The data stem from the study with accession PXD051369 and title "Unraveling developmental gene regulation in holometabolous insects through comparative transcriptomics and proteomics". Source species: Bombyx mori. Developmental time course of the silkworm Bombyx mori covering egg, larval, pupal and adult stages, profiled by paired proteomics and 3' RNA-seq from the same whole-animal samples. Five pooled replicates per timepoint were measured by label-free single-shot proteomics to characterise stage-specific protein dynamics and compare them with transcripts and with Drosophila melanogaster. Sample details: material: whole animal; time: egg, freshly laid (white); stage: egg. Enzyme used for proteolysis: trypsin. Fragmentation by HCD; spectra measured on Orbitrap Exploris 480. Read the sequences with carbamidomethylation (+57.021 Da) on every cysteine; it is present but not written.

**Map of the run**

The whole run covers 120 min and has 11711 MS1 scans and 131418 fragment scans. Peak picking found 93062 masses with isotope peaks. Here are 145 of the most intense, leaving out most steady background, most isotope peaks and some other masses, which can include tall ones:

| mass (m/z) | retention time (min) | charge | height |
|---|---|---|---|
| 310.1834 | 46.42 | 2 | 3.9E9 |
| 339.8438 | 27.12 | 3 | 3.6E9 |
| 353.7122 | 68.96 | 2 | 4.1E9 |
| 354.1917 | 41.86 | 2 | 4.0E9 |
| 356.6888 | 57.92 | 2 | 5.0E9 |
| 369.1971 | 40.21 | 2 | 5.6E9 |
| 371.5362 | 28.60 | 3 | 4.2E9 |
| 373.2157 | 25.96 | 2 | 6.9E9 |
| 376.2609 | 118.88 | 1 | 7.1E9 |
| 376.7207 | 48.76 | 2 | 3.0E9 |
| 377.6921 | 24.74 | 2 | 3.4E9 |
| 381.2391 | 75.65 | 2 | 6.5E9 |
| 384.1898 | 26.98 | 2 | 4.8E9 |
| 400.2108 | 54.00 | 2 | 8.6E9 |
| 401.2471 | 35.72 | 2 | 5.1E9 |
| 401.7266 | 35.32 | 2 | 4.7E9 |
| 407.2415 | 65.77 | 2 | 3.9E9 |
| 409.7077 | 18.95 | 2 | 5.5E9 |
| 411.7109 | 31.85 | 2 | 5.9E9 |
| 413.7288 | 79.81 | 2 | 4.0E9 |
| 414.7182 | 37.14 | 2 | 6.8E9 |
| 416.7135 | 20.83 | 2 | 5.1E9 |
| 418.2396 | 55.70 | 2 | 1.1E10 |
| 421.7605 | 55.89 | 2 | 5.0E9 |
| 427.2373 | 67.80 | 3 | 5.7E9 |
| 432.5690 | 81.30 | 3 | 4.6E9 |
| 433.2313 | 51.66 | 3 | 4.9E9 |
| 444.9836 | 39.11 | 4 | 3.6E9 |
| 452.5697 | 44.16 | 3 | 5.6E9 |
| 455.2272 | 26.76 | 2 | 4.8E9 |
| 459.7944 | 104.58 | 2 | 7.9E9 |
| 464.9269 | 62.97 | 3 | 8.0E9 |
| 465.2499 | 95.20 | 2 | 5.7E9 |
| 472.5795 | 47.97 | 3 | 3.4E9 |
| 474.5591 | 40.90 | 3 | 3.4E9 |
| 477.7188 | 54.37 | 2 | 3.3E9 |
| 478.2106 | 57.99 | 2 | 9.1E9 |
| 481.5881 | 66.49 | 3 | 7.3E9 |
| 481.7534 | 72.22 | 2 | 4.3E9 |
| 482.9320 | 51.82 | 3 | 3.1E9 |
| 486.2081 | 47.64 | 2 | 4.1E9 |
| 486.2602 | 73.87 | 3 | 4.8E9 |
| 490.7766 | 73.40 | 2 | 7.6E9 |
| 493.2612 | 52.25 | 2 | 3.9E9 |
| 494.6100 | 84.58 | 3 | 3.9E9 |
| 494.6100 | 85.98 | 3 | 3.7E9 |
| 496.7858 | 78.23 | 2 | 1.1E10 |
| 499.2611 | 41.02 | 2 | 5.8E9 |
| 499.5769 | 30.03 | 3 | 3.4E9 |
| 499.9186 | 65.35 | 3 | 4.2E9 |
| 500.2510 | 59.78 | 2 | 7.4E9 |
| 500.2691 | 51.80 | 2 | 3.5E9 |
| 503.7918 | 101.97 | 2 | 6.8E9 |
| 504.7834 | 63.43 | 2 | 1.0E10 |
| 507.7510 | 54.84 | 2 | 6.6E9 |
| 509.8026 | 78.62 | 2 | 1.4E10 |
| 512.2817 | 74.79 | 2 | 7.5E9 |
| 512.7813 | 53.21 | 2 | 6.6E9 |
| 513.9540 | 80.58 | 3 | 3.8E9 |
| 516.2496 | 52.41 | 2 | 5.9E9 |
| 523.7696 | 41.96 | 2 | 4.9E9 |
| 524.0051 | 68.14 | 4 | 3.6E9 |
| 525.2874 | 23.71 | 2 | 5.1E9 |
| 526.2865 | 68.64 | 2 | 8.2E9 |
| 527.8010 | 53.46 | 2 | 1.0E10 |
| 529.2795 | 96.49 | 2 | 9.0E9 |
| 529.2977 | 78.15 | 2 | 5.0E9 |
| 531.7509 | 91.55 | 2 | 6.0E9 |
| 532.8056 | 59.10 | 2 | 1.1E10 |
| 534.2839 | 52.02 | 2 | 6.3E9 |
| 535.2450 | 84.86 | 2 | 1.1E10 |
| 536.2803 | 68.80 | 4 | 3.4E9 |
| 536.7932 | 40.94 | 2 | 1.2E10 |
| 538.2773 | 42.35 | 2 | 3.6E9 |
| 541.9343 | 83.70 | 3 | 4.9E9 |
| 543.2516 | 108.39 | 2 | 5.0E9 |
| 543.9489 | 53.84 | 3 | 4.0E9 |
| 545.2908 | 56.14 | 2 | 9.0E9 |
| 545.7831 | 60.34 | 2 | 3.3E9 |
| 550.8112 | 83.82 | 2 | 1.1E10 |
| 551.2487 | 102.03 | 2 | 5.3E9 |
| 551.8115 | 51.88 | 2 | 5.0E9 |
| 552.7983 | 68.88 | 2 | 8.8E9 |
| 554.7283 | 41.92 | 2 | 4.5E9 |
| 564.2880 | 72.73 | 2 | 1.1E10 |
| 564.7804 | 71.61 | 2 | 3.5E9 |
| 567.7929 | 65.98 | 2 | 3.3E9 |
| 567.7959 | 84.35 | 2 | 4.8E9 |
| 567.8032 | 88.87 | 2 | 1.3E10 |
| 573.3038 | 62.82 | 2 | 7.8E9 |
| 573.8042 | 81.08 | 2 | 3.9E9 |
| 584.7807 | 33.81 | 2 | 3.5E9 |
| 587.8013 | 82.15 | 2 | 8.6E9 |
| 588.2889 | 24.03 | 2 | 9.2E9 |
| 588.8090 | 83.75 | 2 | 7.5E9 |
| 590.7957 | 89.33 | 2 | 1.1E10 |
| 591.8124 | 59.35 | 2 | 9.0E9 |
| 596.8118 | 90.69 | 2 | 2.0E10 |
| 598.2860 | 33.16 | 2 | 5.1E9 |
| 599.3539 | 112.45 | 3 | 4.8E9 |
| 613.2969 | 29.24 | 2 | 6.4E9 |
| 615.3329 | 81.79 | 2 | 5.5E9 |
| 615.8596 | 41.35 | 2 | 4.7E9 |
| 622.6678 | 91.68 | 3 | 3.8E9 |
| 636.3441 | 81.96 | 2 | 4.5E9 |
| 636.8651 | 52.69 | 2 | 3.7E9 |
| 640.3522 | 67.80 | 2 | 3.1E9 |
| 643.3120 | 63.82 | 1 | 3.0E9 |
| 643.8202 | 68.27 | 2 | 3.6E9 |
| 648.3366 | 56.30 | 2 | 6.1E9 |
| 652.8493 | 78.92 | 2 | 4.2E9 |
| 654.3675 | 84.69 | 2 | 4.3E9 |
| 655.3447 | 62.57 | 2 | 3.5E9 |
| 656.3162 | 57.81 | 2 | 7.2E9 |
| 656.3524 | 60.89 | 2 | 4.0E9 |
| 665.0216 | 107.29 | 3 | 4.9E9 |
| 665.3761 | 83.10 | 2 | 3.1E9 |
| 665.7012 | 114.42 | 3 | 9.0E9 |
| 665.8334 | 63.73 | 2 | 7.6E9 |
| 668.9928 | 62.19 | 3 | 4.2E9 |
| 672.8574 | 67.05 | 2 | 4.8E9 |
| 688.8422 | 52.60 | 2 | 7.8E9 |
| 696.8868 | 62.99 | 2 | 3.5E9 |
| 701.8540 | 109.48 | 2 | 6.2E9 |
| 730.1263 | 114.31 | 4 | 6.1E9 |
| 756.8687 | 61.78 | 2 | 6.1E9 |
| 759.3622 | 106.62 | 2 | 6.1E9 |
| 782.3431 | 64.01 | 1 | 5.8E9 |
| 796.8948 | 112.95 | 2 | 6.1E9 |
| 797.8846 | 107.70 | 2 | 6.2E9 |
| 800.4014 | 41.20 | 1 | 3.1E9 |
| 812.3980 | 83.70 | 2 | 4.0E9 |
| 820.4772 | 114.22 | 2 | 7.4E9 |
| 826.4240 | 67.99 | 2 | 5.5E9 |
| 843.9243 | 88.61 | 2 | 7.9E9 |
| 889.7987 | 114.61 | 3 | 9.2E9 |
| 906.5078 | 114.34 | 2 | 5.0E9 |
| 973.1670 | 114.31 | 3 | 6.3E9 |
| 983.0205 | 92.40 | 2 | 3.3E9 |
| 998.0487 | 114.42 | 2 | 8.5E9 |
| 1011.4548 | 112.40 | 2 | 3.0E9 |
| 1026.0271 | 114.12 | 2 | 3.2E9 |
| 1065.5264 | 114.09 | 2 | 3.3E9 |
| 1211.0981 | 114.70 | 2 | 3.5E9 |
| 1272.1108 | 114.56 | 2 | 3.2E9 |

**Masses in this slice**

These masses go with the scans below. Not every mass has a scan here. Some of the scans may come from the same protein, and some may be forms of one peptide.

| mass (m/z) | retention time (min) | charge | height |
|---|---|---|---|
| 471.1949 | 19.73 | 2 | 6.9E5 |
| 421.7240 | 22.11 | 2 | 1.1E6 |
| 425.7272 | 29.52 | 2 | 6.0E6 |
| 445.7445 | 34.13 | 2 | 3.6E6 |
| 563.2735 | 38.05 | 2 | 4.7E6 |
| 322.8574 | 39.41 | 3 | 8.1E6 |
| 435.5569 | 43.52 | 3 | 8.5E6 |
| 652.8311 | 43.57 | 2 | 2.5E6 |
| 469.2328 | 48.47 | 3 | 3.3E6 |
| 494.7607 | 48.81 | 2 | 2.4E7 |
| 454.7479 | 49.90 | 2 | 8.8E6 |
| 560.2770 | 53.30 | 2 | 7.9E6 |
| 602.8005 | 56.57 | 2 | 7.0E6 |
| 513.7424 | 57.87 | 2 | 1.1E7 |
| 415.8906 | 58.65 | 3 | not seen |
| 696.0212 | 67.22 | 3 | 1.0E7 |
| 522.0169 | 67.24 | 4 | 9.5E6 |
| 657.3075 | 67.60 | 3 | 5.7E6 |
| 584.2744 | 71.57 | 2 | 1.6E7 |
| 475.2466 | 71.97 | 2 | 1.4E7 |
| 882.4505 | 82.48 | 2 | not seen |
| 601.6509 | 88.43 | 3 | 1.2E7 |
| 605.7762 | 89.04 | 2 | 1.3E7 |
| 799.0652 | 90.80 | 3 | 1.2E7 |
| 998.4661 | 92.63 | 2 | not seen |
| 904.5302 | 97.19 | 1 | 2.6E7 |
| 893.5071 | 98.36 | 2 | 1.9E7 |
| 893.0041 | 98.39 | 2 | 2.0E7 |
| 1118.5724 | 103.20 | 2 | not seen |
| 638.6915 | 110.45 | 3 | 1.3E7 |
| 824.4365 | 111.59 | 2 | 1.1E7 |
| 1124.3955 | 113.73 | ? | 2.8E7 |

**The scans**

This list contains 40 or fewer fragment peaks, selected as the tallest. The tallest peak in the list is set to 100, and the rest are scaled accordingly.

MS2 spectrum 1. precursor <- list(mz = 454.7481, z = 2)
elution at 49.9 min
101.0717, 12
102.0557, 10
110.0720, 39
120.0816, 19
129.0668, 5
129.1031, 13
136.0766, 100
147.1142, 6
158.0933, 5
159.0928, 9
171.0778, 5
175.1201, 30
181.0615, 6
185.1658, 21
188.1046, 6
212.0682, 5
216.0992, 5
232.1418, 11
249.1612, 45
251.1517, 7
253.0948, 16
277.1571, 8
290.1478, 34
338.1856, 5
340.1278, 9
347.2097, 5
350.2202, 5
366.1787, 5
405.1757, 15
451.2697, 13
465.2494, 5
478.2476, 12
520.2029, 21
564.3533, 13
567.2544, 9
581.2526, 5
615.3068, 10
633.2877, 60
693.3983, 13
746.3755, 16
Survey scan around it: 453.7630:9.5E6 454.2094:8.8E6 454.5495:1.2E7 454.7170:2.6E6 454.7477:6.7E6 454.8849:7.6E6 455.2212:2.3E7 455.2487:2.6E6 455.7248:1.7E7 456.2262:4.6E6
Hits:
#1 NTEILYR, probability 95%
From: Peptidase M1 leukotriene A4 hydrolase/aminopeptidase C-terminal domain-containing protein (732953, A0A8R2DLU4)
Ions assigned: 102.0557: imm(E); 136.0766: imm(Y); 158.0933: y1-NH3+; 175.1201: y1+; 188.1046: a2+; 216.0992: b2+; 338.1856: y2+; 451.2697: y3+; 564.3533: y4+; 693.3983: y5+
Probable co-eluting peptide: YLIDDDR (2+), giving 277.1571: b2+; 290.1478: y2+; 405.1757: y3+; 520.2029: y4+; 633.2877: y5+; 746.3755: y6+

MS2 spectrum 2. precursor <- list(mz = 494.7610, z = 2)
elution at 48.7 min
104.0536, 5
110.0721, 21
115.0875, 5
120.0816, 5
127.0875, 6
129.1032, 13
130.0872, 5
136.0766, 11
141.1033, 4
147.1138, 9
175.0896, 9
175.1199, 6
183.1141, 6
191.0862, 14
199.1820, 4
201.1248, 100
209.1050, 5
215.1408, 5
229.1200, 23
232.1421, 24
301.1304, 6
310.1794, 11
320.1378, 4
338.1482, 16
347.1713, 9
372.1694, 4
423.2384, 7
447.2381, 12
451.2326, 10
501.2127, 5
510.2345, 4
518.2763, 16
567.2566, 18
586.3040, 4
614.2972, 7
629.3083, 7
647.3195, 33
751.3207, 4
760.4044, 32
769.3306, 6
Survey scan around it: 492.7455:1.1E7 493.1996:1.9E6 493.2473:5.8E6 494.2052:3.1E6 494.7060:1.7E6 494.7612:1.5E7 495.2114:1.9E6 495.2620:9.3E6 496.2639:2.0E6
Hits:
#1 DLIEAHYK, probability 99%
From: Glutamine synthetase (A0A8R2AKB4)
Ions assigned: 110.0721: imm(H); 129.1032: y1-H2O+; 130.0872: y1-NH3+; 136.0766: imm(Y); 147.1138: y1+; 201.1248: a2+; 209.1050: AH internal; 229.1200: b2+; 301.1304: HY internal; 310.1794: y2+; 320.1378: EAH-H2O internal; 338.1482: EAH internal; 372.1694: AHY internal; 447.2381: y3+; 451.2326: IEAH internal; 501.2127: EAHY internal; 518.2763: y4+; 629.3083: y5-H2O+; 647.3195: y5+; 760.4044: y6+

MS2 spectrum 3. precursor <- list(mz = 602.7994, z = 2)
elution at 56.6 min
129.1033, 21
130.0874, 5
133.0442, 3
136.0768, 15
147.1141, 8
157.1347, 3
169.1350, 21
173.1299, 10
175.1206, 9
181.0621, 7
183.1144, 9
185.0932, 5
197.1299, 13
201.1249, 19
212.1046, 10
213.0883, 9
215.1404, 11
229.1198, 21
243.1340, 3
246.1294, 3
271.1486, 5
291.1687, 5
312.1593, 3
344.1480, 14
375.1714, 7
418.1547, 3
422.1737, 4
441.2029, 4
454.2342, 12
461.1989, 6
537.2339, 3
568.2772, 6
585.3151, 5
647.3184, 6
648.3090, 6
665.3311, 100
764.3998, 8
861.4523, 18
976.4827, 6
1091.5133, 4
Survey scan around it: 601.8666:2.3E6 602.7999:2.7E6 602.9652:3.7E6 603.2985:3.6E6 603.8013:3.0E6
Hits:
#1 LDDPVPNYGSK, probability 99%
From: Peptidase M1 leukotriene A4 hydrolase/aminopeptidase C-terminal domain-containing protein (732953, A0A8R2DLU4)
Ions assigned: 129.1033: y1-H2O+; 130.0874: y1-NH3+; 136.0768: imm(Y); 147.1141: y1+; 169.1350: PV-CO internal; 185.0932: DP-CO internal; 197.1299: PV internal; 201.1249: a2+; 212.1046: PN internal; 213.0883: DP internal; 229.1198: b2+; 291.1687: y3+; 312.1593: DPV internal; 344.1480: b3+; 375.1714: PNY internal; 422.1737: NYGS internal; 441.2029: b4+; 454.2342: y4+; 568.2772: y5+; 647.3184: y6-H2O+; 648.3090: y6-NH3+; 665.3311: y6+; 764.3998: y7+; 861.4523: y8+; 976.4827: y9+; 1091.5133: y10+

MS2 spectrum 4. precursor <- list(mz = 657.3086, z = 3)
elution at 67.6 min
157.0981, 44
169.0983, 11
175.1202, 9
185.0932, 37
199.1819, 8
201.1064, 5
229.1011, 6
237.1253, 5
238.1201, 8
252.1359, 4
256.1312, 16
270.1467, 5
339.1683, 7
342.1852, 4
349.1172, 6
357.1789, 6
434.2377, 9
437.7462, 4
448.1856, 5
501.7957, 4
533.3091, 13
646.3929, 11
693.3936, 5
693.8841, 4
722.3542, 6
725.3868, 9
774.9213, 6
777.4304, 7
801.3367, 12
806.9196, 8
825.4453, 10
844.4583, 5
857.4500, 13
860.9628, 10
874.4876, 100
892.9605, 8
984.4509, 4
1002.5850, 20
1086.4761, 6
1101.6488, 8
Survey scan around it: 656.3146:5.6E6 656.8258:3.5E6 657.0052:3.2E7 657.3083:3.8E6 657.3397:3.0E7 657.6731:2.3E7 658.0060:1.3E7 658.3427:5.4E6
Hits: unassigned

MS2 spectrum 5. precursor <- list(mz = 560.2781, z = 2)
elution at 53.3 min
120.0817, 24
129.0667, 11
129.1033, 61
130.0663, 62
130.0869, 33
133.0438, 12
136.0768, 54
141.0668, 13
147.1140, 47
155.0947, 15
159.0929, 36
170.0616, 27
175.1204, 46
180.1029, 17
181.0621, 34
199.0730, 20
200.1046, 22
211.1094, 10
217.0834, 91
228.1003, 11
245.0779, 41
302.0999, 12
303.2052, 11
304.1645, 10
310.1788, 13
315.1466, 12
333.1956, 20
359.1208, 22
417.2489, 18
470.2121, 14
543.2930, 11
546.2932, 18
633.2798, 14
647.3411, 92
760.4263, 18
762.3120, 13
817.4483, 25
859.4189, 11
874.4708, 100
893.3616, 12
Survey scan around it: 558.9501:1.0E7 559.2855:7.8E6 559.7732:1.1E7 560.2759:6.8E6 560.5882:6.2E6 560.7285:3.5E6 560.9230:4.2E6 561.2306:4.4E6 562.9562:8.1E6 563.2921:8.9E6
Hits:
#1 DEGGITEIER isolated at M+1, probability 90%
From: Glutamine synthetase (A0A8R2AKB4)
Ions assigned: 175.1204: y1+; 217.0834: a2+; 245.0779: b2+; 302.0999: b3+; 304.1645: y2+; 359.1208: b4+; 417.2489: y3+; 546.2932: y4+; 647.3411: y5+; 760.4263: y6+; 817.4483: y7+; 874.4708: y8+

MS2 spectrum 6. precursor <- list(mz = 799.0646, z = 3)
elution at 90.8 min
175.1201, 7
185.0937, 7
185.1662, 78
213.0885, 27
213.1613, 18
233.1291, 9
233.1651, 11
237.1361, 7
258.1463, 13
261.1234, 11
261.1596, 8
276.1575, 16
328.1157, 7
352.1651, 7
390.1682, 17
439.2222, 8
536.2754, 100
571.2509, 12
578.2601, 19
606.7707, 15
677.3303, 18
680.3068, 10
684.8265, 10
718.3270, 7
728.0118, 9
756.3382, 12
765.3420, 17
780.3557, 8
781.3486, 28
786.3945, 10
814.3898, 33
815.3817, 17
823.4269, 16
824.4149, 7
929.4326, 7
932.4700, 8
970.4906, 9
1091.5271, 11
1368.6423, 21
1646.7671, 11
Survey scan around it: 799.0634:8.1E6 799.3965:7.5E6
Hits:
#1 LVPDLHDVHPDDAFSTVPYEK isolated at M+1, probability 90%
From: Peptidase M1 leukotriene A4 hydrolase/aminopeptidase C-terminal domain-containing protein (732953, A0A8R2DLU4)
Ions assigned: 185.0937: PD-CO internal; 185.1662: a2+; 213.0885: PD internal; 213.1613: b2+; 233.1291: PY-CO internal; 237.1361: VH internal; 258.1463: y2-H2O+; 261.1234: PY internal; 276.1575: y2+; 328.1157: PDD internal; 352.1651: HDV internal; 390.1682: PYE internal; 439.2222: y3+; 536.2754: y4+; 578.2601: PDLHD internal; 677.3303: b12++; 684.8265: y12++; 728.0118: y19+++; 823.4269: y7+; 970.4906: y8+; 1368.6423: y12+

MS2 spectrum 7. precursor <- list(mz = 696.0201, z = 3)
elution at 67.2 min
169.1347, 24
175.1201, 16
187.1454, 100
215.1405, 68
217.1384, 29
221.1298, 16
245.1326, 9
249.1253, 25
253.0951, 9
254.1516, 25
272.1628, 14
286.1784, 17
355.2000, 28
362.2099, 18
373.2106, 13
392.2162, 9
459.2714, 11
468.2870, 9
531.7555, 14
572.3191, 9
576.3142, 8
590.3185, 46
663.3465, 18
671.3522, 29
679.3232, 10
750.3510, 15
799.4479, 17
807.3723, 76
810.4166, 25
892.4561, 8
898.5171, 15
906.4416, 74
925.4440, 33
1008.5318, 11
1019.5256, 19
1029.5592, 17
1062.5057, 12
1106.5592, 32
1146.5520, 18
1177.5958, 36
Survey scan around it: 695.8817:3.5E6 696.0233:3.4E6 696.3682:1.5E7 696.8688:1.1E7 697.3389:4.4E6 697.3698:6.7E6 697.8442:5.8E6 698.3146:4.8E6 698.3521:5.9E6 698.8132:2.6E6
Hits:
#1 LTGLHETASIHDFSSGVASR isolated at M+1, probability 90%
From: Glutamine synthetase (A0A8R2AKB4)
Ions assigned: 175.1201: y1+; 187.1454: a2+; 215.1405: b2+; 254.1516: b3-H2O+; 272.1628: b3+; 373.2106: TASI internal; 531.7555: y10++; 576.3142: y6+; 663.3465: y7+; 810.4166: y8+; 892.4561: b9-H2O+; 925.4440: y9+; 1062.5057: y10+

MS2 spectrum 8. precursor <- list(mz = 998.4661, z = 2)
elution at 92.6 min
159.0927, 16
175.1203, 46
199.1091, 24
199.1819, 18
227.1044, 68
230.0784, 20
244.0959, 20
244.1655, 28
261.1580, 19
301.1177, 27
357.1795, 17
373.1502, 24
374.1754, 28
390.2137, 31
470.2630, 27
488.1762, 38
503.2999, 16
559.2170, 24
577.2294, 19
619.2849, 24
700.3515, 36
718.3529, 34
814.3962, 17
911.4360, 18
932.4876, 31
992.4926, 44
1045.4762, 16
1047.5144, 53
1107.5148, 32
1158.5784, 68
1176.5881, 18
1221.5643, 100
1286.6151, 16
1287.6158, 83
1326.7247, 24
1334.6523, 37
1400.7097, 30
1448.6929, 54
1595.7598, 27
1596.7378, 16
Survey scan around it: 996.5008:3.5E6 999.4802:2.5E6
Hits:
#1 SSPEFNINDSCELLTNR, probability 99%
From: Mitochondrial cardiolipin hydrolase (A0A8R1WPB5)
Ions assigned: 175.1203: y1+; 374.1754: PEF internal; 390.2137: y3+; 503.2999: y4+; 911.4360: y15++; 992.4926: y8+; 1107.5148: y9+; 1221.5643: y10+; 1334.6523: y11+; 1448.6929: y12+; 1595.7598: y13+

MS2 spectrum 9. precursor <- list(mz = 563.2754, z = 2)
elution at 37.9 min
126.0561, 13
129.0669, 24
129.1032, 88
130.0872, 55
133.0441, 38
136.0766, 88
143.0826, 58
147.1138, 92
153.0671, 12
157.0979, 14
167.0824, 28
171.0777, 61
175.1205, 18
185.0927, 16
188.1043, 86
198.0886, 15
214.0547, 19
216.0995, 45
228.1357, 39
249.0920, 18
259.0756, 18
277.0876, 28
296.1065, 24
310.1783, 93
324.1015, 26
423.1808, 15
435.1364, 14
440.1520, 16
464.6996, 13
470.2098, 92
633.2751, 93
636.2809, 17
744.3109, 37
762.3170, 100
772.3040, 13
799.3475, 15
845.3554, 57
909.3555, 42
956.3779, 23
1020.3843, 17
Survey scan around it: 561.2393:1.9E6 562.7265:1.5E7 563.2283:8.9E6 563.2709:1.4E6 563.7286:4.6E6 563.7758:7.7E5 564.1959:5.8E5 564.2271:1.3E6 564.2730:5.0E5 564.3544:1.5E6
Hits:
#1 LNVYSQCNK, probability 99%
From: Mitochondrial cardiolipin hydrolase (A0A8R1WPB5)
Ions assigned: 129.1032: y1-H2O+; 130.0872: y1-NH3+; 133.0441: imm(C(cam)); 136.0766: imm(Y); 147.1138: y1+; 228.1357: b2+; 310.1783: b3-NH3+; 636.2809: y5+; 799.3475: y6+

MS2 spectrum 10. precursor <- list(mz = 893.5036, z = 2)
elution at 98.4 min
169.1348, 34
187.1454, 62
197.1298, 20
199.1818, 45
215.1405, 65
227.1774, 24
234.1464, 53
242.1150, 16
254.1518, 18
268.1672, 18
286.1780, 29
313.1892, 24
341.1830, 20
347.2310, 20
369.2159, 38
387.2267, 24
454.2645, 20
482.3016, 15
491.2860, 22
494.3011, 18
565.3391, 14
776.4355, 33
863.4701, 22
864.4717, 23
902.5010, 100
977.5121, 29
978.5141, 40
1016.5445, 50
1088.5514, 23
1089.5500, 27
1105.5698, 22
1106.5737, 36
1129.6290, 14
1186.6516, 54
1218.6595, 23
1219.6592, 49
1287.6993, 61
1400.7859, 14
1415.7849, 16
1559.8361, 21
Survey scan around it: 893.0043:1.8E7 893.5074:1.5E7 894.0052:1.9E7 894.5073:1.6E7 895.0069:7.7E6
Hits:
#1 ILSGPVLQNSPNAFLSK isolated at M+1, probability 98%
From: Glutamine synthetase (A0A8R2AKB4)
Ions assigned: 199.1818: a2+; 227.1774: b2+; 234.1464: y2+; 242.1150: SGP internal; 254.1518: GPV internal; 341.1830: SGPV internal; 347.2310: y3+; 494.3011: y4+; 565.3391: y5+; 776.4355: y7+; 863.4701: y8+; 864.4717: y8+ 13C; 977.5121: y9+; 978.5141: y9+ 13C; 1088.5514: y10-NH3+; 1089.5500: y10-NH3+ 13C; 1105.5698: y10+; 1106.5737: y10+ 13C; 1218.6595: y11+; 1219.6592: y11+ 13C

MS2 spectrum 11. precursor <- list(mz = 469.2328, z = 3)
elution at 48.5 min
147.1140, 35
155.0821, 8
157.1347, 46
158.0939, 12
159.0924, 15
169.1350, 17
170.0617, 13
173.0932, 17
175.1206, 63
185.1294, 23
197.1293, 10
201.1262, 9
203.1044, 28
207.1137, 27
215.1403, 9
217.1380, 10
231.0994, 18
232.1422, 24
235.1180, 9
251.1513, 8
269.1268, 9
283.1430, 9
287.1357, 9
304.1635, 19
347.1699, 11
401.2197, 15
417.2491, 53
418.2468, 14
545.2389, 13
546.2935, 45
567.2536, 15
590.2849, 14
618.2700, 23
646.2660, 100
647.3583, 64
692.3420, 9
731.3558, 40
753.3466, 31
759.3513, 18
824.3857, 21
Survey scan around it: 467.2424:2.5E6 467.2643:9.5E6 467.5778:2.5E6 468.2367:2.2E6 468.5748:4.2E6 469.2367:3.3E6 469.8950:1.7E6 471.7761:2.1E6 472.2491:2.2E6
Hits:
#1 MRDEGGITEIER, probability 99%
From: Glutamine synthetase (A0A8R2AKB4)
Ions assigned: 158.0939: y1-NH3+; 175.1206: y1+; 287.1357: y2-NH3+; 304.1635: y2+; 417.2491: y3+; 546.2935: y4+; 618.2700: a6+; 646.2660: b6+; 731.3558: a7+; 759.3513: b7+

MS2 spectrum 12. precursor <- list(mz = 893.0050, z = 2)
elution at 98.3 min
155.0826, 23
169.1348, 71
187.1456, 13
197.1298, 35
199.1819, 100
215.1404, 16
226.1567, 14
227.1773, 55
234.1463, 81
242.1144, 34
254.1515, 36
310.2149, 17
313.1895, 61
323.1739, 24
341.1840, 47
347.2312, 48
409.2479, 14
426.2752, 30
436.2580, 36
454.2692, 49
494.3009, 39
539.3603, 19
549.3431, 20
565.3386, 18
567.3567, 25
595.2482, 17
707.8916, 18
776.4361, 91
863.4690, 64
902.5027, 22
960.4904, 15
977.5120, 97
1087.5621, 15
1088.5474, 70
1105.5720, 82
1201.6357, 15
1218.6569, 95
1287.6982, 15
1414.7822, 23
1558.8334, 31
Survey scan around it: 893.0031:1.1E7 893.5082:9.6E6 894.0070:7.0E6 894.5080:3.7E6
Hits:
#1 ILSGPVLQNSPNAFLSK, probability 99%
From: Glutamine synthetase (A0A8R2AKB4)
Ions assigned: 155.0826: GP internal; 169.1348: PV-CO internal; 197.1298: PV internal; 199.1819: a2+; 227.1773: b2+; 234.1463: y2+; 242.1144: SGP internal; 254.1515: GPV internal; 310.2149: PVL internal; 341.1840: SGPV internal; 347.2312: y3+; 494.3009: y4+; 539.3603: a6+; 549.3431: b6-H2O+; 565.3386: y5+; 567.3567: b6+; 707.8916: y13++; 776.4361: y7+; 863.4690: y8+; 960.4904: y9-NH3+; 977.5120: y9+; 1087.5621: y10-H2O+; 1088.5474: y10-NH3+; 1105.5720: y10+; 1201.6357: y11-NH3+; 1218.6569: y11+; 1414.7822: y13+; 1558.8334: y15+

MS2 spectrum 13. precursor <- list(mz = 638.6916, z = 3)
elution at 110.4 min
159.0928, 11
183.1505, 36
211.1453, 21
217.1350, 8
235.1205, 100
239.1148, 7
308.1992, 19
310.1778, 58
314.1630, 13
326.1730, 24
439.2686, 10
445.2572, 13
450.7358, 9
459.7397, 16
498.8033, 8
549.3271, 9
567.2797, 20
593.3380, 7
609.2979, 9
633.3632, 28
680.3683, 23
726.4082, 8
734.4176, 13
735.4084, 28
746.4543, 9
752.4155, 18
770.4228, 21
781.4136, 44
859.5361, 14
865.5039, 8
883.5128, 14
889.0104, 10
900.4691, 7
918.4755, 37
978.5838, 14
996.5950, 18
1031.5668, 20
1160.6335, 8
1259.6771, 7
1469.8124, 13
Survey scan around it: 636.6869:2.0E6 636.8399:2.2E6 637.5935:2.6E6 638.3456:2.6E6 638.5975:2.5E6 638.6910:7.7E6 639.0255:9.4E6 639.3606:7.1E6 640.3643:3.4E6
Hits:
#1 HPPLPLDILHTLGAEYK, probability 99%
From: Peptidase M1 leukotriene A4 hydrolase/aminopeptidase C-terminal domain-containing protein (732953, A0A8R2DLU4)
Ions assigned: 183.1505: PL-CO internal; 211.1453: PL internal; 235.1205: b2+; 239.1148: HT internal; 308.1992: PPL internal; 310.1778: y2+; 314.1630: b3-H2O+; 326.1730: PLD internal; 445.2572: b4+; 450.7358: y8-H2O++; 459.7397: y8++; 498.8033: b9++; 567.2797: y5+; 633.3632: PPLPLD internal; 680.3683: y6+; 726.4082: y13-H2O++; 735.4084: y13++; 752.4155: b7-H2O+; 770.4228: b7+; 781.4136: y7+; 865.5039: b8-H2O+; 883.5128: b8+; 889.0104: y16++; 900.4691: y8-H2O+; 918.4755: y8+; 978.5838: b9-H2O+; 996.5950: b9+; 1031.5668: y9+; 1259.6771: y11+; 1469.8124: y13+

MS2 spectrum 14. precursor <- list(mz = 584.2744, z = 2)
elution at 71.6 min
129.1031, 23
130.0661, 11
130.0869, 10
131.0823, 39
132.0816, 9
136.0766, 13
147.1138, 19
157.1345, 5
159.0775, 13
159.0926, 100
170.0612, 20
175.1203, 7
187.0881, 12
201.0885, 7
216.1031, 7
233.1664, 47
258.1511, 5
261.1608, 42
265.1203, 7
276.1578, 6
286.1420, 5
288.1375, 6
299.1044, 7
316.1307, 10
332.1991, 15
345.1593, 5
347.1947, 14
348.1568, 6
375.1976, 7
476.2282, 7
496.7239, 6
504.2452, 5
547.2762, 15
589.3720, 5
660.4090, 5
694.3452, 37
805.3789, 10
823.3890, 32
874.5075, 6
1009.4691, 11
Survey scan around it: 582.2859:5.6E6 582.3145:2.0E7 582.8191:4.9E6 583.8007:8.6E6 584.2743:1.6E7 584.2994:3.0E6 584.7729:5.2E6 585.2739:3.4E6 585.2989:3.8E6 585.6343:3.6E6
Hits:
#1 SAWEFAEAEK, probability 99%
From: Peptidase M1 leukotriene A4 hydrolase/aminopeptidase C-terminal domain-containing protein (732953, A0A8R2DLU4)
Ions assigned: 129.1031: y1-H2O+; 130.0869: y1-NH3+; 131.0823: a2+; 147.1138: y1+; 159.0775: b2+; 159.0926: imm(W); 201.0885: AE internal; 276.1578: y2+; 288.1375: WE-CO internal; 316.1307: WE internal; 345.1593: b3+; 347.1947: y3+; 348.1568: EFA internal; 496.7239: y8-NH3++; 547.2762: y5+; 694.3452: y6+; 805.3789: y7-H2O+; 823.3890: y7+; 1009.4691: y8+

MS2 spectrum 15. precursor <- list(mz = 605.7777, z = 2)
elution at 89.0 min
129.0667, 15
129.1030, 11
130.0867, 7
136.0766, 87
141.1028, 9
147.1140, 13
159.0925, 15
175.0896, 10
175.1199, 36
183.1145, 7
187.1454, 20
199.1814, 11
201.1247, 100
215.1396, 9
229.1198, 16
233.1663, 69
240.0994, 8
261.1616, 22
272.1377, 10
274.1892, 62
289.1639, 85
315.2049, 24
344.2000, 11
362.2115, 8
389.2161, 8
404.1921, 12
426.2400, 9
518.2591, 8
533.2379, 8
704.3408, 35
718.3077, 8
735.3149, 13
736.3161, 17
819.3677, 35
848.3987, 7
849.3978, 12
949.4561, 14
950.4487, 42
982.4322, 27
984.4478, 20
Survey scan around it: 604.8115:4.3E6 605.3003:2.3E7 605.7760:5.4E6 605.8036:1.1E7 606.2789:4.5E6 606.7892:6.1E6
Hits:
#1 DLYDWEDVR, probability 99%
From: Peptidase M1 leukotriene A4 hydrolase/aminopeptidase C-terminal domain-containing protein (732953, A0A8R2DLU4)
Ions assigned: 136.0766: imm(Y); 159.0925: imm(W); 175.1199: y1+; 201.1247: a2+; 229.1198: b2+; 274.1892: y2+; 389.2161: y3+; 518.2591: y4+; 704.3408: y5+; 819.3677: y6+; 982.4322: y7+

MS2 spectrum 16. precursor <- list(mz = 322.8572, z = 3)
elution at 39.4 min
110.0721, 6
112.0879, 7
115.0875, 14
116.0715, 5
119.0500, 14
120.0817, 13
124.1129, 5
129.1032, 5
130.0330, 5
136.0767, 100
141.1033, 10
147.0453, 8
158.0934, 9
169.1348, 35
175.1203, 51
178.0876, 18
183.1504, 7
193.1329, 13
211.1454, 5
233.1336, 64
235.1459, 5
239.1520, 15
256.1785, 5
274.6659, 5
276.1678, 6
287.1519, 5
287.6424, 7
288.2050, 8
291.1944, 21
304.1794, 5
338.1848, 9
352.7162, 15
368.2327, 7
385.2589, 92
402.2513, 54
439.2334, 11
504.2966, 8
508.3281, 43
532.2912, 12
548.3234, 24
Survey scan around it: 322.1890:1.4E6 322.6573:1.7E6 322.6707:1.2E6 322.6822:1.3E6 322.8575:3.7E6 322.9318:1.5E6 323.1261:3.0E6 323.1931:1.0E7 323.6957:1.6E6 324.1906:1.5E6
Hits:
#1 YVRPLYR, probability 99%
From: Peptidase M1 leukotriene A4 hydrolase/aminopeptidase C-terminal domain-containing protein (732953, A0A8R2DLU4)
Ions assigned: 112.0879: imm(R-NH3); 136.0767: imm(Y); 158.0934: y1-NH3+; 175.1203: y1+; 235.1459: a2+; 274.6659: y4++; 338.1848: y2+; 352.7162: y5++; 402.2513: y6++; 548.3234: y4+

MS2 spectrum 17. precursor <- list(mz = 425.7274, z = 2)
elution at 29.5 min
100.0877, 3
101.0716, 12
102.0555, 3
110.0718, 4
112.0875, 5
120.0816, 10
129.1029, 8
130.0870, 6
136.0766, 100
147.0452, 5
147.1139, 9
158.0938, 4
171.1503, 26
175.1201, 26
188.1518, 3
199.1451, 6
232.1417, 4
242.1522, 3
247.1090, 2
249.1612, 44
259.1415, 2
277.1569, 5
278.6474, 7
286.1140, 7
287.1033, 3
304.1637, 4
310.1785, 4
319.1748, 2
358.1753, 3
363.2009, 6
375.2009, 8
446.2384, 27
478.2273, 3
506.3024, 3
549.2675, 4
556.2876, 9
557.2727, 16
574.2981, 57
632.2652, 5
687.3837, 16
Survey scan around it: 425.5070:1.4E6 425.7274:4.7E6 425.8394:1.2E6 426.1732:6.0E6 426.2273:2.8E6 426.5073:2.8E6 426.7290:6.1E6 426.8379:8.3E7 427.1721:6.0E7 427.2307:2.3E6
Hits:
#1 YLQAAER, probability 99%
From: Peptidase M1 leukotriene A4 hydrolase/aminopeptidase C-terminal domain-containing protein (732953, A0A8R2DLU4)
Ions assigned: 101.0716: imm(Q); 102.0555: imm(E); 112.0875: imm(R-NH3); 136.0766: imm(Y); 158.0938: y1-NH3+; 175.1201: y1+; 242.1522: LQ internal; 249.1612: a2+; 277.1569: b2+; 278.6474: y5-H2O++; 304.1637: y2+; 358.1753: y3-NH3+; 375.2009: y3+; 446.2384: y4+; 556.2876: y5-H2O+; 557.2727: y5-NH3+; 574.2981: y5+; 687.3837: y6+

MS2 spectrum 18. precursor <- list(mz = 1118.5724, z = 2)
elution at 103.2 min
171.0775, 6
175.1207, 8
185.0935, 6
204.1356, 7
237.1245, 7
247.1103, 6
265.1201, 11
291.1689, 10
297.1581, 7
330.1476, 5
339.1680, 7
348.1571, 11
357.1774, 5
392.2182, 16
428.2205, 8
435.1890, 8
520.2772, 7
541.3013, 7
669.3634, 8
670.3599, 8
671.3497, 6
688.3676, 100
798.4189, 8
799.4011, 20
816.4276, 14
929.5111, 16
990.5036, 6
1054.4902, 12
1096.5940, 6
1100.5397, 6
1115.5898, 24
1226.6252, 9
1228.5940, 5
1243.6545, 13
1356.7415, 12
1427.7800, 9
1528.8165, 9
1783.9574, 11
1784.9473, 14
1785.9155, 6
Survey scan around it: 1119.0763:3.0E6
Hits:
#1 YTTSPSATALQWLQPAQTSGK, probability 99%
From: Peptidase M1 leukotriene A4 hydrolase/aminopeptidase C-terminal domain-containing protein (732953, A0A8R2DLU4)
Ions assigned: 185.0935: SP internal; 204.1356: y2+; 237.1245: a2+; 247.1103: b2-H2O+; 265.1201: b2+; 291.1689: y3+; 297.1581: QPA internal; 348.1571: b3-H2O+; 357.1774: PSAT internal; 392.2182: y4+; 428.2205: PSATA internal; 435.1890: b4-H2O+; 520.2772: y5+; 541.3013: PSATAL internal; 670.3599: y7-H2O+; 671.3497: y7-NH3+; 688.3676: y7+; 798.4189: y8-H2O+; 799.4011: y8-NH3+; 816.4276: y8+; 929.5111: y9+; 1115.5898: y10+; 1226.6252: y11-NH3+; 1243.6545: y11+; 1356.7415: y12+; 1427.7800: y13+; 1528.8165: y14+; 1783.9574: y17+; 1784.9473: y17+ 13C

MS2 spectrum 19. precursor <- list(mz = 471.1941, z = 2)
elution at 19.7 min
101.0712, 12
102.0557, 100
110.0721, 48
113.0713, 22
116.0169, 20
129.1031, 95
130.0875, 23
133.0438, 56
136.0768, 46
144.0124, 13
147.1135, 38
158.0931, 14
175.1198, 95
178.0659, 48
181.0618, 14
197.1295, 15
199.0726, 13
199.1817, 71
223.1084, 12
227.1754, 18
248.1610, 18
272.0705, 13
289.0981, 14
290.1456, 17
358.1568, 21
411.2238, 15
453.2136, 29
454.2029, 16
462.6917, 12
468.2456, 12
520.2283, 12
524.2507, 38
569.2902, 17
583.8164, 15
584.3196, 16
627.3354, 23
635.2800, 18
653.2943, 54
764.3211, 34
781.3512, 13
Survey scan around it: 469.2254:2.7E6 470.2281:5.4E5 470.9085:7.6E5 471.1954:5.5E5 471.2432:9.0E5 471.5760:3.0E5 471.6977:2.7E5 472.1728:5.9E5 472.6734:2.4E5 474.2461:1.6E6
Hits:
#1 CQEAYDR, probability 99%
From: Glutamine synthetase (A0A8R2AKB4)
Ions assigned: 101.0712: imm(Q); 102.0557: imm(E); 133.0438: a1+; 136.0768: imm(Y); 158.0931: y1-NH3+; 175.1198: y1+; 272.0705: b2-NH3+; 289.0981: b2+; 290.1456: y2+; 453.2136: y3+; 524.2507: y4+; 635.2800: y5-H2O+; 653.2943: y5+; 764.3211: y6-NH3+; 781.3512: y6+

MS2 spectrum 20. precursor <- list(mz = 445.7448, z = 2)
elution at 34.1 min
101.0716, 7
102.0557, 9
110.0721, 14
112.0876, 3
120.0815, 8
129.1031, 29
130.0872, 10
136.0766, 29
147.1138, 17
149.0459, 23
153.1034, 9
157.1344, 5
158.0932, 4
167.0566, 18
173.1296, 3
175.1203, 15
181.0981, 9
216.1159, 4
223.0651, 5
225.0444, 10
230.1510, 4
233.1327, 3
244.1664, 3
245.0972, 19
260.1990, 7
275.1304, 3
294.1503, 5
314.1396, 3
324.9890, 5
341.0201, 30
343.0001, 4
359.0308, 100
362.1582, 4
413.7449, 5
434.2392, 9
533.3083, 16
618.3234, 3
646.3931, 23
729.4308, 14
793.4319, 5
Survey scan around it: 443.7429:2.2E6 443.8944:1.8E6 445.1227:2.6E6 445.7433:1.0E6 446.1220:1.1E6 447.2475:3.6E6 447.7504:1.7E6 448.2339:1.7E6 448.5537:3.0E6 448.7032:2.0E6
Hits: unknown

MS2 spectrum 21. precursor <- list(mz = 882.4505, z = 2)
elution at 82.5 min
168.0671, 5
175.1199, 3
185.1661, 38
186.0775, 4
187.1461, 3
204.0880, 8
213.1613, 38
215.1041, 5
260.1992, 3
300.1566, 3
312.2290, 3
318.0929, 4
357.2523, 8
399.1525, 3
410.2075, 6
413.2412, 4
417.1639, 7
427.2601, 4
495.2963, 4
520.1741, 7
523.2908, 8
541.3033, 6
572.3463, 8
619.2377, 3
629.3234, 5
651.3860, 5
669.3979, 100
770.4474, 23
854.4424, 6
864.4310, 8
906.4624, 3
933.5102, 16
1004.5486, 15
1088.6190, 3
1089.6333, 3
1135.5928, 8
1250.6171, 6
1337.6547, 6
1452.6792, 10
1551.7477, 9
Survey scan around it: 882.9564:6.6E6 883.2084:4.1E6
Hits:
#1 IVVDSDMAYTPPSQIK, probability 99%
From: Mitochondrial cardiolipin hydrolase (A0A8R1WPB5)
Ions assigned: 185.1661: a2+; 213.1613: b2+; 215.1041: VD internal; 260.1992: y2+; 312.2290: b3+; 318.0929: DSD internal; 410.2075: PPSQ internal; 417.1639: VDSD internal; 427.2601: b4+; 523.2908: PPSQI internal; 572.3463: y5+; 629.3234: b6+; 651.3860: y6-H2O+; 669.3979: y6+; 770.4474: y7+; 933.5102: y8+; 1004.5486: y9+; 1135.5928: y10+; 1250.6171: y11+; 1337.6547: y12+; 1452.6792: y13+; 1551.7477: y14+

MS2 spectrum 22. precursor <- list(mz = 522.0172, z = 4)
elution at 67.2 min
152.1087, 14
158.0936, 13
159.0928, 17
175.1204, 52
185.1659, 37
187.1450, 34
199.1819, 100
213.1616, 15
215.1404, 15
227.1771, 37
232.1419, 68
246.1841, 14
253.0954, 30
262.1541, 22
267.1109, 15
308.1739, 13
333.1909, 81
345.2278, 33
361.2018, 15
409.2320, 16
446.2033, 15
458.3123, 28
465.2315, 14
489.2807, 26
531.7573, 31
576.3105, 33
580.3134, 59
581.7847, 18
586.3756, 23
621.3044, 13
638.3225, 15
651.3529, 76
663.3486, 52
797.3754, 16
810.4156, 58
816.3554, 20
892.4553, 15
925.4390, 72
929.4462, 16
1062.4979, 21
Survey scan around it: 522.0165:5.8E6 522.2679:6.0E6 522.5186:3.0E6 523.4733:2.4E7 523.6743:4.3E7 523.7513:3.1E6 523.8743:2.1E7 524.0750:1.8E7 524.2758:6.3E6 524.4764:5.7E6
Hits:
#1 LTGLHETASIHDFSSGVASR, probability 99%
From: Glutamine synthetase (A0A8R2AKB4)
Ions assigned: 158.0936: y1-NH3+; 175.1204: y1+; 187.1450: a2+; 215.1404: b2+; 253.0954: HD internal; 262.1541: y2+; 267.1109: HE internal; 308.1739: GLH internal; 333.1909: y3+; 489.2807: y5+; 531.7573: y10++; 576.3105: y6+; 638.3225: b12++; 651.3529: b6+; 663.3486: y7+; 810.4156: y8+; 892.4553: b9-H2O+; 925.4390: y9+; 1062.4979: y10+

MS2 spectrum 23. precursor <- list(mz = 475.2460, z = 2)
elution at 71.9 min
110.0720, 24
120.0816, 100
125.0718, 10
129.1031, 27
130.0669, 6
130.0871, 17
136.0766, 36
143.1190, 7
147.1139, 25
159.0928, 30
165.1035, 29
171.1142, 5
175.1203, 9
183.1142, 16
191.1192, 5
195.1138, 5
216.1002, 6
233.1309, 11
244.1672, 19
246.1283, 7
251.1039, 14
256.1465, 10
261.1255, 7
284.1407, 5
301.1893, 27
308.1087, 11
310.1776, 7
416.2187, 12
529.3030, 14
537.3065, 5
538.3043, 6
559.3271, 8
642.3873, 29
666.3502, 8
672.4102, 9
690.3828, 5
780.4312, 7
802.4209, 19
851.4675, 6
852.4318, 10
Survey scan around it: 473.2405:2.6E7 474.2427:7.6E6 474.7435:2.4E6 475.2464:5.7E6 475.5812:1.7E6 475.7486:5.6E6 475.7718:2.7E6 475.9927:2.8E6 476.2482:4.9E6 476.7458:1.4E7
Hits:
#1 FCIIDGPK, probability 99%
From: Mitochondrial cardiolipin hydrolase (A0A8R1WPB5)
Ions assigned: 120.0816: imm(F); 129.1031: y1-H2O+; 130.0871: y1-NH3+; 147.1139: y1+; 244.1672: y2+; 256.1465: y5-H2O++; 301.1893: y3+; 308.1087: b2+; 416.2187: y4+; 529.3030: y5+; 642.3873: y6+; 802.4209: y7+

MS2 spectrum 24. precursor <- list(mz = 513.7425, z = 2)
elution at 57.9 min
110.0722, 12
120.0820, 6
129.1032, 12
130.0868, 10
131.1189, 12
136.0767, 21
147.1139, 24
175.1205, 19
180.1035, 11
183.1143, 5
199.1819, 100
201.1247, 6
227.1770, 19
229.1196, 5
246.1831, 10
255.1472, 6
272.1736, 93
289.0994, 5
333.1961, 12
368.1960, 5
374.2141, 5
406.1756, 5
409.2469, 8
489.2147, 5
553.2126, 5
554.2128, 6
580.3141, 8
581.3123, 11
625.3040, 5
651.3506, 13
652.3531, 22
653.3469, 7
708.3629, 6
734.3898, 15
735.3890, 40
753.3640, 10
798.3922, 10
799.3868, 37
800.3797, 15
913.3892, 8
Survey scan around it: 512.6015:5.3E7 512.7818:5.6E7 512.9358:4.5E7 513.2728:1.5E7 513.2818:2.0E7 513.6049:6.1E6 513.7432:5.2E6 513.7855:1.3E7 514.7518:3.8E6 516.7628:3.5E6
Hits:
#1 LCGAYEWK, probability 90%
From: Peptidase M1 leukotriene A4 hydrolase/aminopeptidase C-terminal domain-containing protein (732953, A0A8R2DLU4)
Ions assigned: 129.1032: y1-H2O+; 130.0868: y1-NH3+; 136.0767: imm(Y); 147.1139: y1+; 333.1961: y2+; 625.3040: y4+; 753.3640: y6+; 913.3892: y7+
Probable co-eluting peptide: LIM[Oxidation]AGNYVK (2+), giving 227.1770: b2+; 246.1831: y2+; 374.2141: b3+; 409.2469: y3+; 580.3141: y5+; 651.3506: y6+; 798.3922: y7+

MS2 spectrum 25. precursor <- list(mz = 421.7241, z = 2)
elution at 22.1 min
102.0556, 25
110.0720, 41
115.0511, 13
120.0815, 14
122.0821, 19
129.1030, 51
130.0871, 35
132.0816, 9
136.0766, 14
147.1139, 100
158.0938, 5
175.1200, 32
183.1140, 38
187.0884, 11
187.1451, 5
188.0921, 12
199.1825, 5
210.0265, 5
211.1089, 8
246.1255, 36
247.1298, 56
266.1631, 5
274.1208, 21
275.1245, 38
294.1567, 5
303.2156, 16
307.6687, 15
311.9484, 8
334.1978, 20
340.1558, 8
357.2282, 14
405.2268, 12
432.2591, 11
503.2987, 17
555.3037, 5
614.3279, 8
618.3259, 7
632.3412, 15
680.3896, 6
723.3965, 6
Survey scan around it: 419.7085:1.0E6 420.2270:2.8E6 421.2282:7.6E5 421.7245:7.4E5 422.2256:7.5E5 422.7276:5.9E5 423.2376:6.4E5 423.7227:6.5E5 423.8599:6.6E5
Hits:
#1 [Gln->pyro-Glu]-QVEAEKR, probability 99%
From: Glutamine synthetase (A0A8R2AKB4)
Ions assigned: 102.0556: imm(E); 158.0938: y1-NH3+; 175.1200: y1+; 183.1140: a2+; 211.1089: b2+; 303.2156: y2+; 307.6687: y5-H2O++; 340.1558: b3+; 432.2591: y3+; 503.2987: y4+; 614.3279: y5-H2O+; 632.3412: y5+

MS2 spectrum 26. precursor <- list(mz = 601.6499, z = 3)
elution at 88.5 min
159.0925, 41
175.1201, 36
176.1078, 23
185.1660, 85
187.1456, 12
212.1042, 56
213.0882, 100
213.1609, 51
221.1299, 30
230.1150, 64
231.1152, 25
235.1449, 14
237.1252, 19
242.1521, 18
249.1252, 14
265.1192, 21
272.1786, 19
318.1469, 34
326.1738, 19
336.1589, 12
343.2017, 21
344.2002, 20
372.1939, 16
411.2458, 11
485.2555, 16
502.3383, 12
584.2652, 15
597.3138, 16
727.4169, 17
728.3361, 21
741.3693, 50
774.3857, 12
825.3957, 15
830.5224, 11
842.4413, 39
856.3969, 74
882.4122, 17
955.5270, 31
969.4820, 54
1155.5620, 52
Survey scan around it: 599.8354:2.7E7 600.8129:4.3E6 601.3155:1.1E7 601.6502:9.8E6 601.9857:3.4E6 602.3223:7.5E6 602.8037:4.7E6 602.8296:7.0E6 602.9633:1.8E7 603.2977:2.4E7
Hits:
#1 VLATYVWIDGSGEHVR isolated at M+1, probability 99%
From: Glutamine synthetase (A0A8R2AKB4)
Ions assigned: 159.0925: imm(W); 175.1201: y1+; 185.1660: a2+; 213.1609: b2+; 318.1469: ATY-H2O internal; 336.1589: ATY internal; 411.2458: y3+; 597.3138: y5+; 741.3693: y7+; 856.3969: y8+; 969.4820: y9+; 1155.5620: y10+

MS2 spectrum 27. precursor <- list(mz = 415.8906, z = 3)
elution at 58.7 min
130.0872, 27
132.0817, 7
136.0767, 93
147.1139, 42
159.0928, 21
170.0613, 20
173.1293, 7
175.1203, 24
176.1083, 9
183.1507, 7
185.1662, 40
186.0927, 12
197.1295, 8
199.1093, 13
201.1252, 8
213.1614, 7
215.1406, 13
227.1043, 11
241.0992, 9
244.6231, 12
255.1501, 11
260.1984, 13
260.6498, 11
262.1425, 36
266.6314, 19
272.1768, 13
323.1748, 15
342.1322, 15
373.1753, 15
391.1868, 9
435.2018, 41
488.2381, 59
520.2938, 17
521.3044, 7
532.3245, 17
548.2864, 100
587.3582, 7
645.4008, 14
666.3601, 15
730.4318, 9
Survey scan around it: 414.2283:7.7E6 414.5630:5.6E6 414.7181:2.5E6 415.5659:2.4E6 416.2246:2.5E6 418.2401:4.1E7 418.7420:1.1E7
Hits:
#1 YRDLPLPEDK, probability 99%
From: Glutamine synthetase (A0A8R2AKB4)
Ions assigned: 130.0872: y1-NH3+; 136.0767: imm(Y); 147.1139: y1+; 199.1093: PE-CO internal; 227.1043: PE internal; 244.6231: y4++; 262.1425: y2+; 323.1748: b5++; 342.1322: PED internal; 373.1753: y3-H2O+; 391.1868: y3+; 435.2018: b3+; 488.2381: y4+; 520.2938: a4+; 548.2864: b4+

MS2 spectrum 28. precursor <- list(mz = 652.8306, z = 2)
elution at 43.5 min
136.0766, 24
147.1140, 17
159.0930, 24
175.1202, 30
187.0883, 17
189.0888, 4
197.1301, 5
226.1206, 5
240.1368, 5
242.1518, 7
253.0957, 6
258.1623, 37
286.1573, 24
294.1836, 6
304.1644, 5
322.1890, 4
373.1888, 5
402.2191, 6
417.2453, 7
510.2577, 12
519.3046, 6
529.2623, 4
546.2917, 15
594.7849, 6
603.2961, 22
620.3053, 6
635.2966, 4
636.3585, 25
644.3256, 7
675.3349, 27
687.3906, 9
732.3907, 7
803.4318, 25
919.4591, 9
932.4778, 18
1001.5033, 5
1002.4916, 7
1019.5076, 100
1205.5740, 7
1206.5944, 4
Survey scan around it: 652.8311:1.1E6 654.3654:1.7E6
Hits:
#1 VWSEKEEIER, probability 99%
From: Peptidase M1 leukotriene A4 hydrolase/aminopeptidase C-terminal domain-containing protein (732953, A0A8R2DLU4)
Ions assigned: 159.0930: imm(W); 175.1202: y1+; 258.1623: a2+; 286.1573: b2+; 304.1644: y2+; 373.1888: b3+; 402.2191: y6++; 417.2453: y3+; 510.2577: y8++; 529.2623: y4-NH3+; 546.2917: y4+; 594.7849: y9-NH3++; 603.2961: y9++; 644.3256: parent-NH3++; 675.3349: y5+; 803.4318: y6+; 932.4778: y7+; 1001.5033: b8+; 1019.5076: y8+

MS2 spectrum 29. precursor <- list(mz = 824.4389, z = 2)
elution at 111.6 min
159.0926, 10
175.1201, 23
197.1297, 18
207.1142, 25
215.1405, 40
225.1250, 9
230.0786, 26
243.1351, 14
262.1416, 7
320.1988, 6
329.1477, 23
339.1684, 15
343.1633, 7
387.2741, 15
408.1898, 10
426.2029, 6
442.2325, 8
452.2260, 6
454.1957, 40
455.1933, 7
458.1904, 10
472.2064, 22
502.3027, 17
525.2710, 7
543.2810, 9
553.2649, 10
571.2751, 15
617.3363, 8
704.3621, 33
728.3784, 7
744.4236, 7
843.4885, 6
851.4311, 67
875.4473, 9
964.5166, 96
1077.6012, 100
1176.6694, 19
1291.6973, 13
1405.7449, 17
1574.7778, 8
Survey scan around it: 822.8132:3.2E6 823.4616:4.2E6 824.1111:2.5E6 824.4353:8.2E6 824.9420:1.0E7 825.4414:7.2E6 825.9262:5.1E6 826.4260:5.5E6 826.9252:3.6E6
Hits:
#1 EINDVILFSDDVIR, probability 99%
From: Mitochondrial cardiolipin hydrolase (A0A8R1WPB5)
Ions assigned: 175.1201: y1+; 215.1405: a2+; 225.1250: b2-H2O+; 230.0786: ND internal; 243.1351: b2+; 329.1477: NDV internal; 339.1684: b3-H2O+; 343.1633: IND internal; 387.2741: y3+; 442.2325: INDV internal; 454.1957: b4-H2O+; 472.2064: b4+; 502.3027: y4+; 543.2810: a5+; 553.2649: b5-H2O+; 571.2751: b5+; 704.3621: y6+; 851.4311: y7+; 964.5166: y8+; 1077.6012: y9+; 1176.6694: y10+; 1291.6973: y11+; 1405.7449: y12+

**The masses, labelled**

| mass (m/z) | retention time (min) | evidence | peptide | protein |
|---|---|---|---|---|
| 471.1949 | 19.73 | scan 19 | CQEAYDR | Glutamine synthetase (A0A8R2AKB4) |
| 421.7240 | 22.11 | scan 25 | [Gln->pyro-Glu]-QVEAEKR | Glutamine synthetase (A0A8R2AKB4) |
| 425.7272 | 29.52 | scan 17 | YLQAAER | Peptidase M1 leukotriene A4 hydrolase/aminopeptidase C-terminal domain-containing protein (A0A8R2DLU4) |
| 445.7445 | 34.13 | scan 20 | unlabelled | - |
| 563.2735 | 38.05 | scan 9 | LNVYSQCNK | Mitochondrial cardiolipin hydrolase (A0A8R1WPB5) |
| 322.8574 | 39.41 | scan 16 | YVRPLYR | Peptidase M1 leukotriene A4 hydrolase/aminopeptidase C-terminal domain-containing protein (A0A8R2DLU4) |
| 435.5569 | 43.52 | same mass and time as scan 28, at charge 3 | VWSEKEEIER | Peptidase M1 leukotriene A4 hydrolase/aminopeptidase C-terminal domain-containing protein (A0A8R2DLU4) |
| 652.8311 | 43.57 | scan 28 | VWSEKEEIER | Peptidase M1 leukotriene A4 hydrolase/aminopeptidase C-terminal domain-containing protein (A0A8R2DLU4) |
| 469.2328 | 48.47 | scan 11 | MRDEGGITEIER | Glutamine synthetase (A0A8R2AKB4) |
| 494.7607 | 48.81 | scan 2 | DLIEAHYK | Glutamine synthetase (A0A8R2AKB4) |
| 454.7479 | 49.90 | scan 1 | NTEILYR | Peptidase M1 leukotriene A4 hydrolase/aminopeptidase C-terminal domain-containing protein (A0A8R2DLU4) |
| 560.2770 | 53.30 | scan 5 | DEGGITEIER isolated at M+1 | Glutamine synthetase (A0A8R2AKB4) |
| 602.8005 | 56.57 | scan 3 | LDDPVPNYGSK | Peptidase M1 leukotriene A4 hydrolase/aminopeptidase C-terminal domain-containing protein (A0A8R2DLU4) |
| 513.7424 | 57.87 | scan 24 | LCGAYEWK | Peptidase M1 leukotriene A4 hydrolase/aminopeptidase C-terminal domain-containing protein (A0A8R2DLU4) |
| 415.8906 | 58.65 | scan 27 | YRDLPLPEDK | Glutamine synthetase (A0A8R2AKB4) |
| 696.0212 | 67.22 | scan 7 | LTGLHETASIHDFSSGVASR isolated at M+1 | Glutamine synthetase (A0A8R2AKB4) |
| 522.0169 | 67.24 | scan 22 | LTGLHETASIHDFSSGVASR | Glutamine synthetase (A0A8R2AKB4) |
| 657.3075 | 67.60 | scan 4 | unlabelled | - |
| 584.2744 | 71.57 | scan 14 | SAWEFAEAEK | Peptidase M1 leukotriene A4 hydrolase/aminopeptidase C-terminal domain-containing protein (A0A8R2DLU4) |
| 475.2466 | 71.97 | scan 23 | FCIIDGPK | Mitochondrial cardiolipin hydrolase (A0A8R1WPB5) |
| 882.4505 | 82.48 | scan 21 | IVVDSDMAYTPPSQIK | Mitochondrial cardiolipin hydrolase (A0A8R1WPB5) |
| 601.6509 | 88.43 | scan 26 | VLATYVWIDGSGEHVR isolated at M+1 | Glutamine synthetase (A0A8R2AKB4) |
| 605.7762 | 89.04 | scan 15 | DLYDWEDVR | Peptidase M1 leukotriene A4 hydrolase/aminopeptidase C-terminal domain-containing protein (A0A8R2DLU4) |
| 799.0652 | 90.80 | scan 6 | LVPDLHDVHPDDAFSTVPYEK isolated at M+1 | Peptidase M1 leukotriene A4 hydrolase/aminopeptidase C-terminal domain-containing protein (A0A8R2DLU4) |
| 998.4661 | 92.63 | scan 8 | SSPEFNINDSCELLTNR | Mitochondrial cardiolipin hydrolase (A0A8R1WPB5) |
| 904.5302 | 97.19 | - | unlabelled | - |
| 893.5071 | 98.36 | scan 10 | ILSGPVLQNSPNAFLSK isolated at M+1 | Glutamine synthetase (A0A8R2AKB4) |
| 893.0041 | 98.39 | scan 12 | ILSGPVLQNSPNAFLSK | Glutamine synthetase (A0A8R2AKB4) |
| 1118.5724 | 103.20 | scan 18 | YTTSPSATALQWLQPAQTSGK | Peptidase M1 leukotriene A4 hydrolase/aminopeptidase C-terminal domain-containing protein (A0A8R2DLU4) |
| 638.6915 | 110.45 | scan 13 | HPPLPLDILHTLGAEYK | Peptidase M1 leukotriene A4 hydrolase/aminopeptidase C-terminal domain-containing protein (A0A8R2DLU4) |
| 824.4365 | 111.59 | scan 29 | EINDVILFSDDVIR | Mitochondrial cardiolipin hydrolase (A0A8R1WPB5) |
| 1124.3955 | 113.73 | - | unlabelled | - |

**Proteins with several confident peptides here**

- Scans 1, 3, 6, 13, 14, 15, 16, 17, 18, 24 and 28: 11 peptides of Peptidase M1 leukotriene A4 hydrolase/aminopeptidase C-terminal domain-containing protein (732953, A0A8R2DLU4). These scans cover residues 140-150, 240-260, 347-381, 498-518, 638-654, 660-666 and 695-710 of its 740 residues.
- Scans 2, 5, 7, 10, 11, 12, 19, 22, 25, 26 and 27: 9 peptides of Glutamine synthetase (A0A8R2AKB4). These scans cover residues 14-30, 36-61, 137-143, 194-201, 280-291, 319-338 and 347-353 of its 383 residues.
- Scans 8, 9, 21, 23 and 29: 5 peptides of Mitochondrial cardiolipin hydrolase (A0A8R1WPB5). These scans cover residues 37-53, 56-69, 132-147, 170-177 and 192-200 of its 266 residues.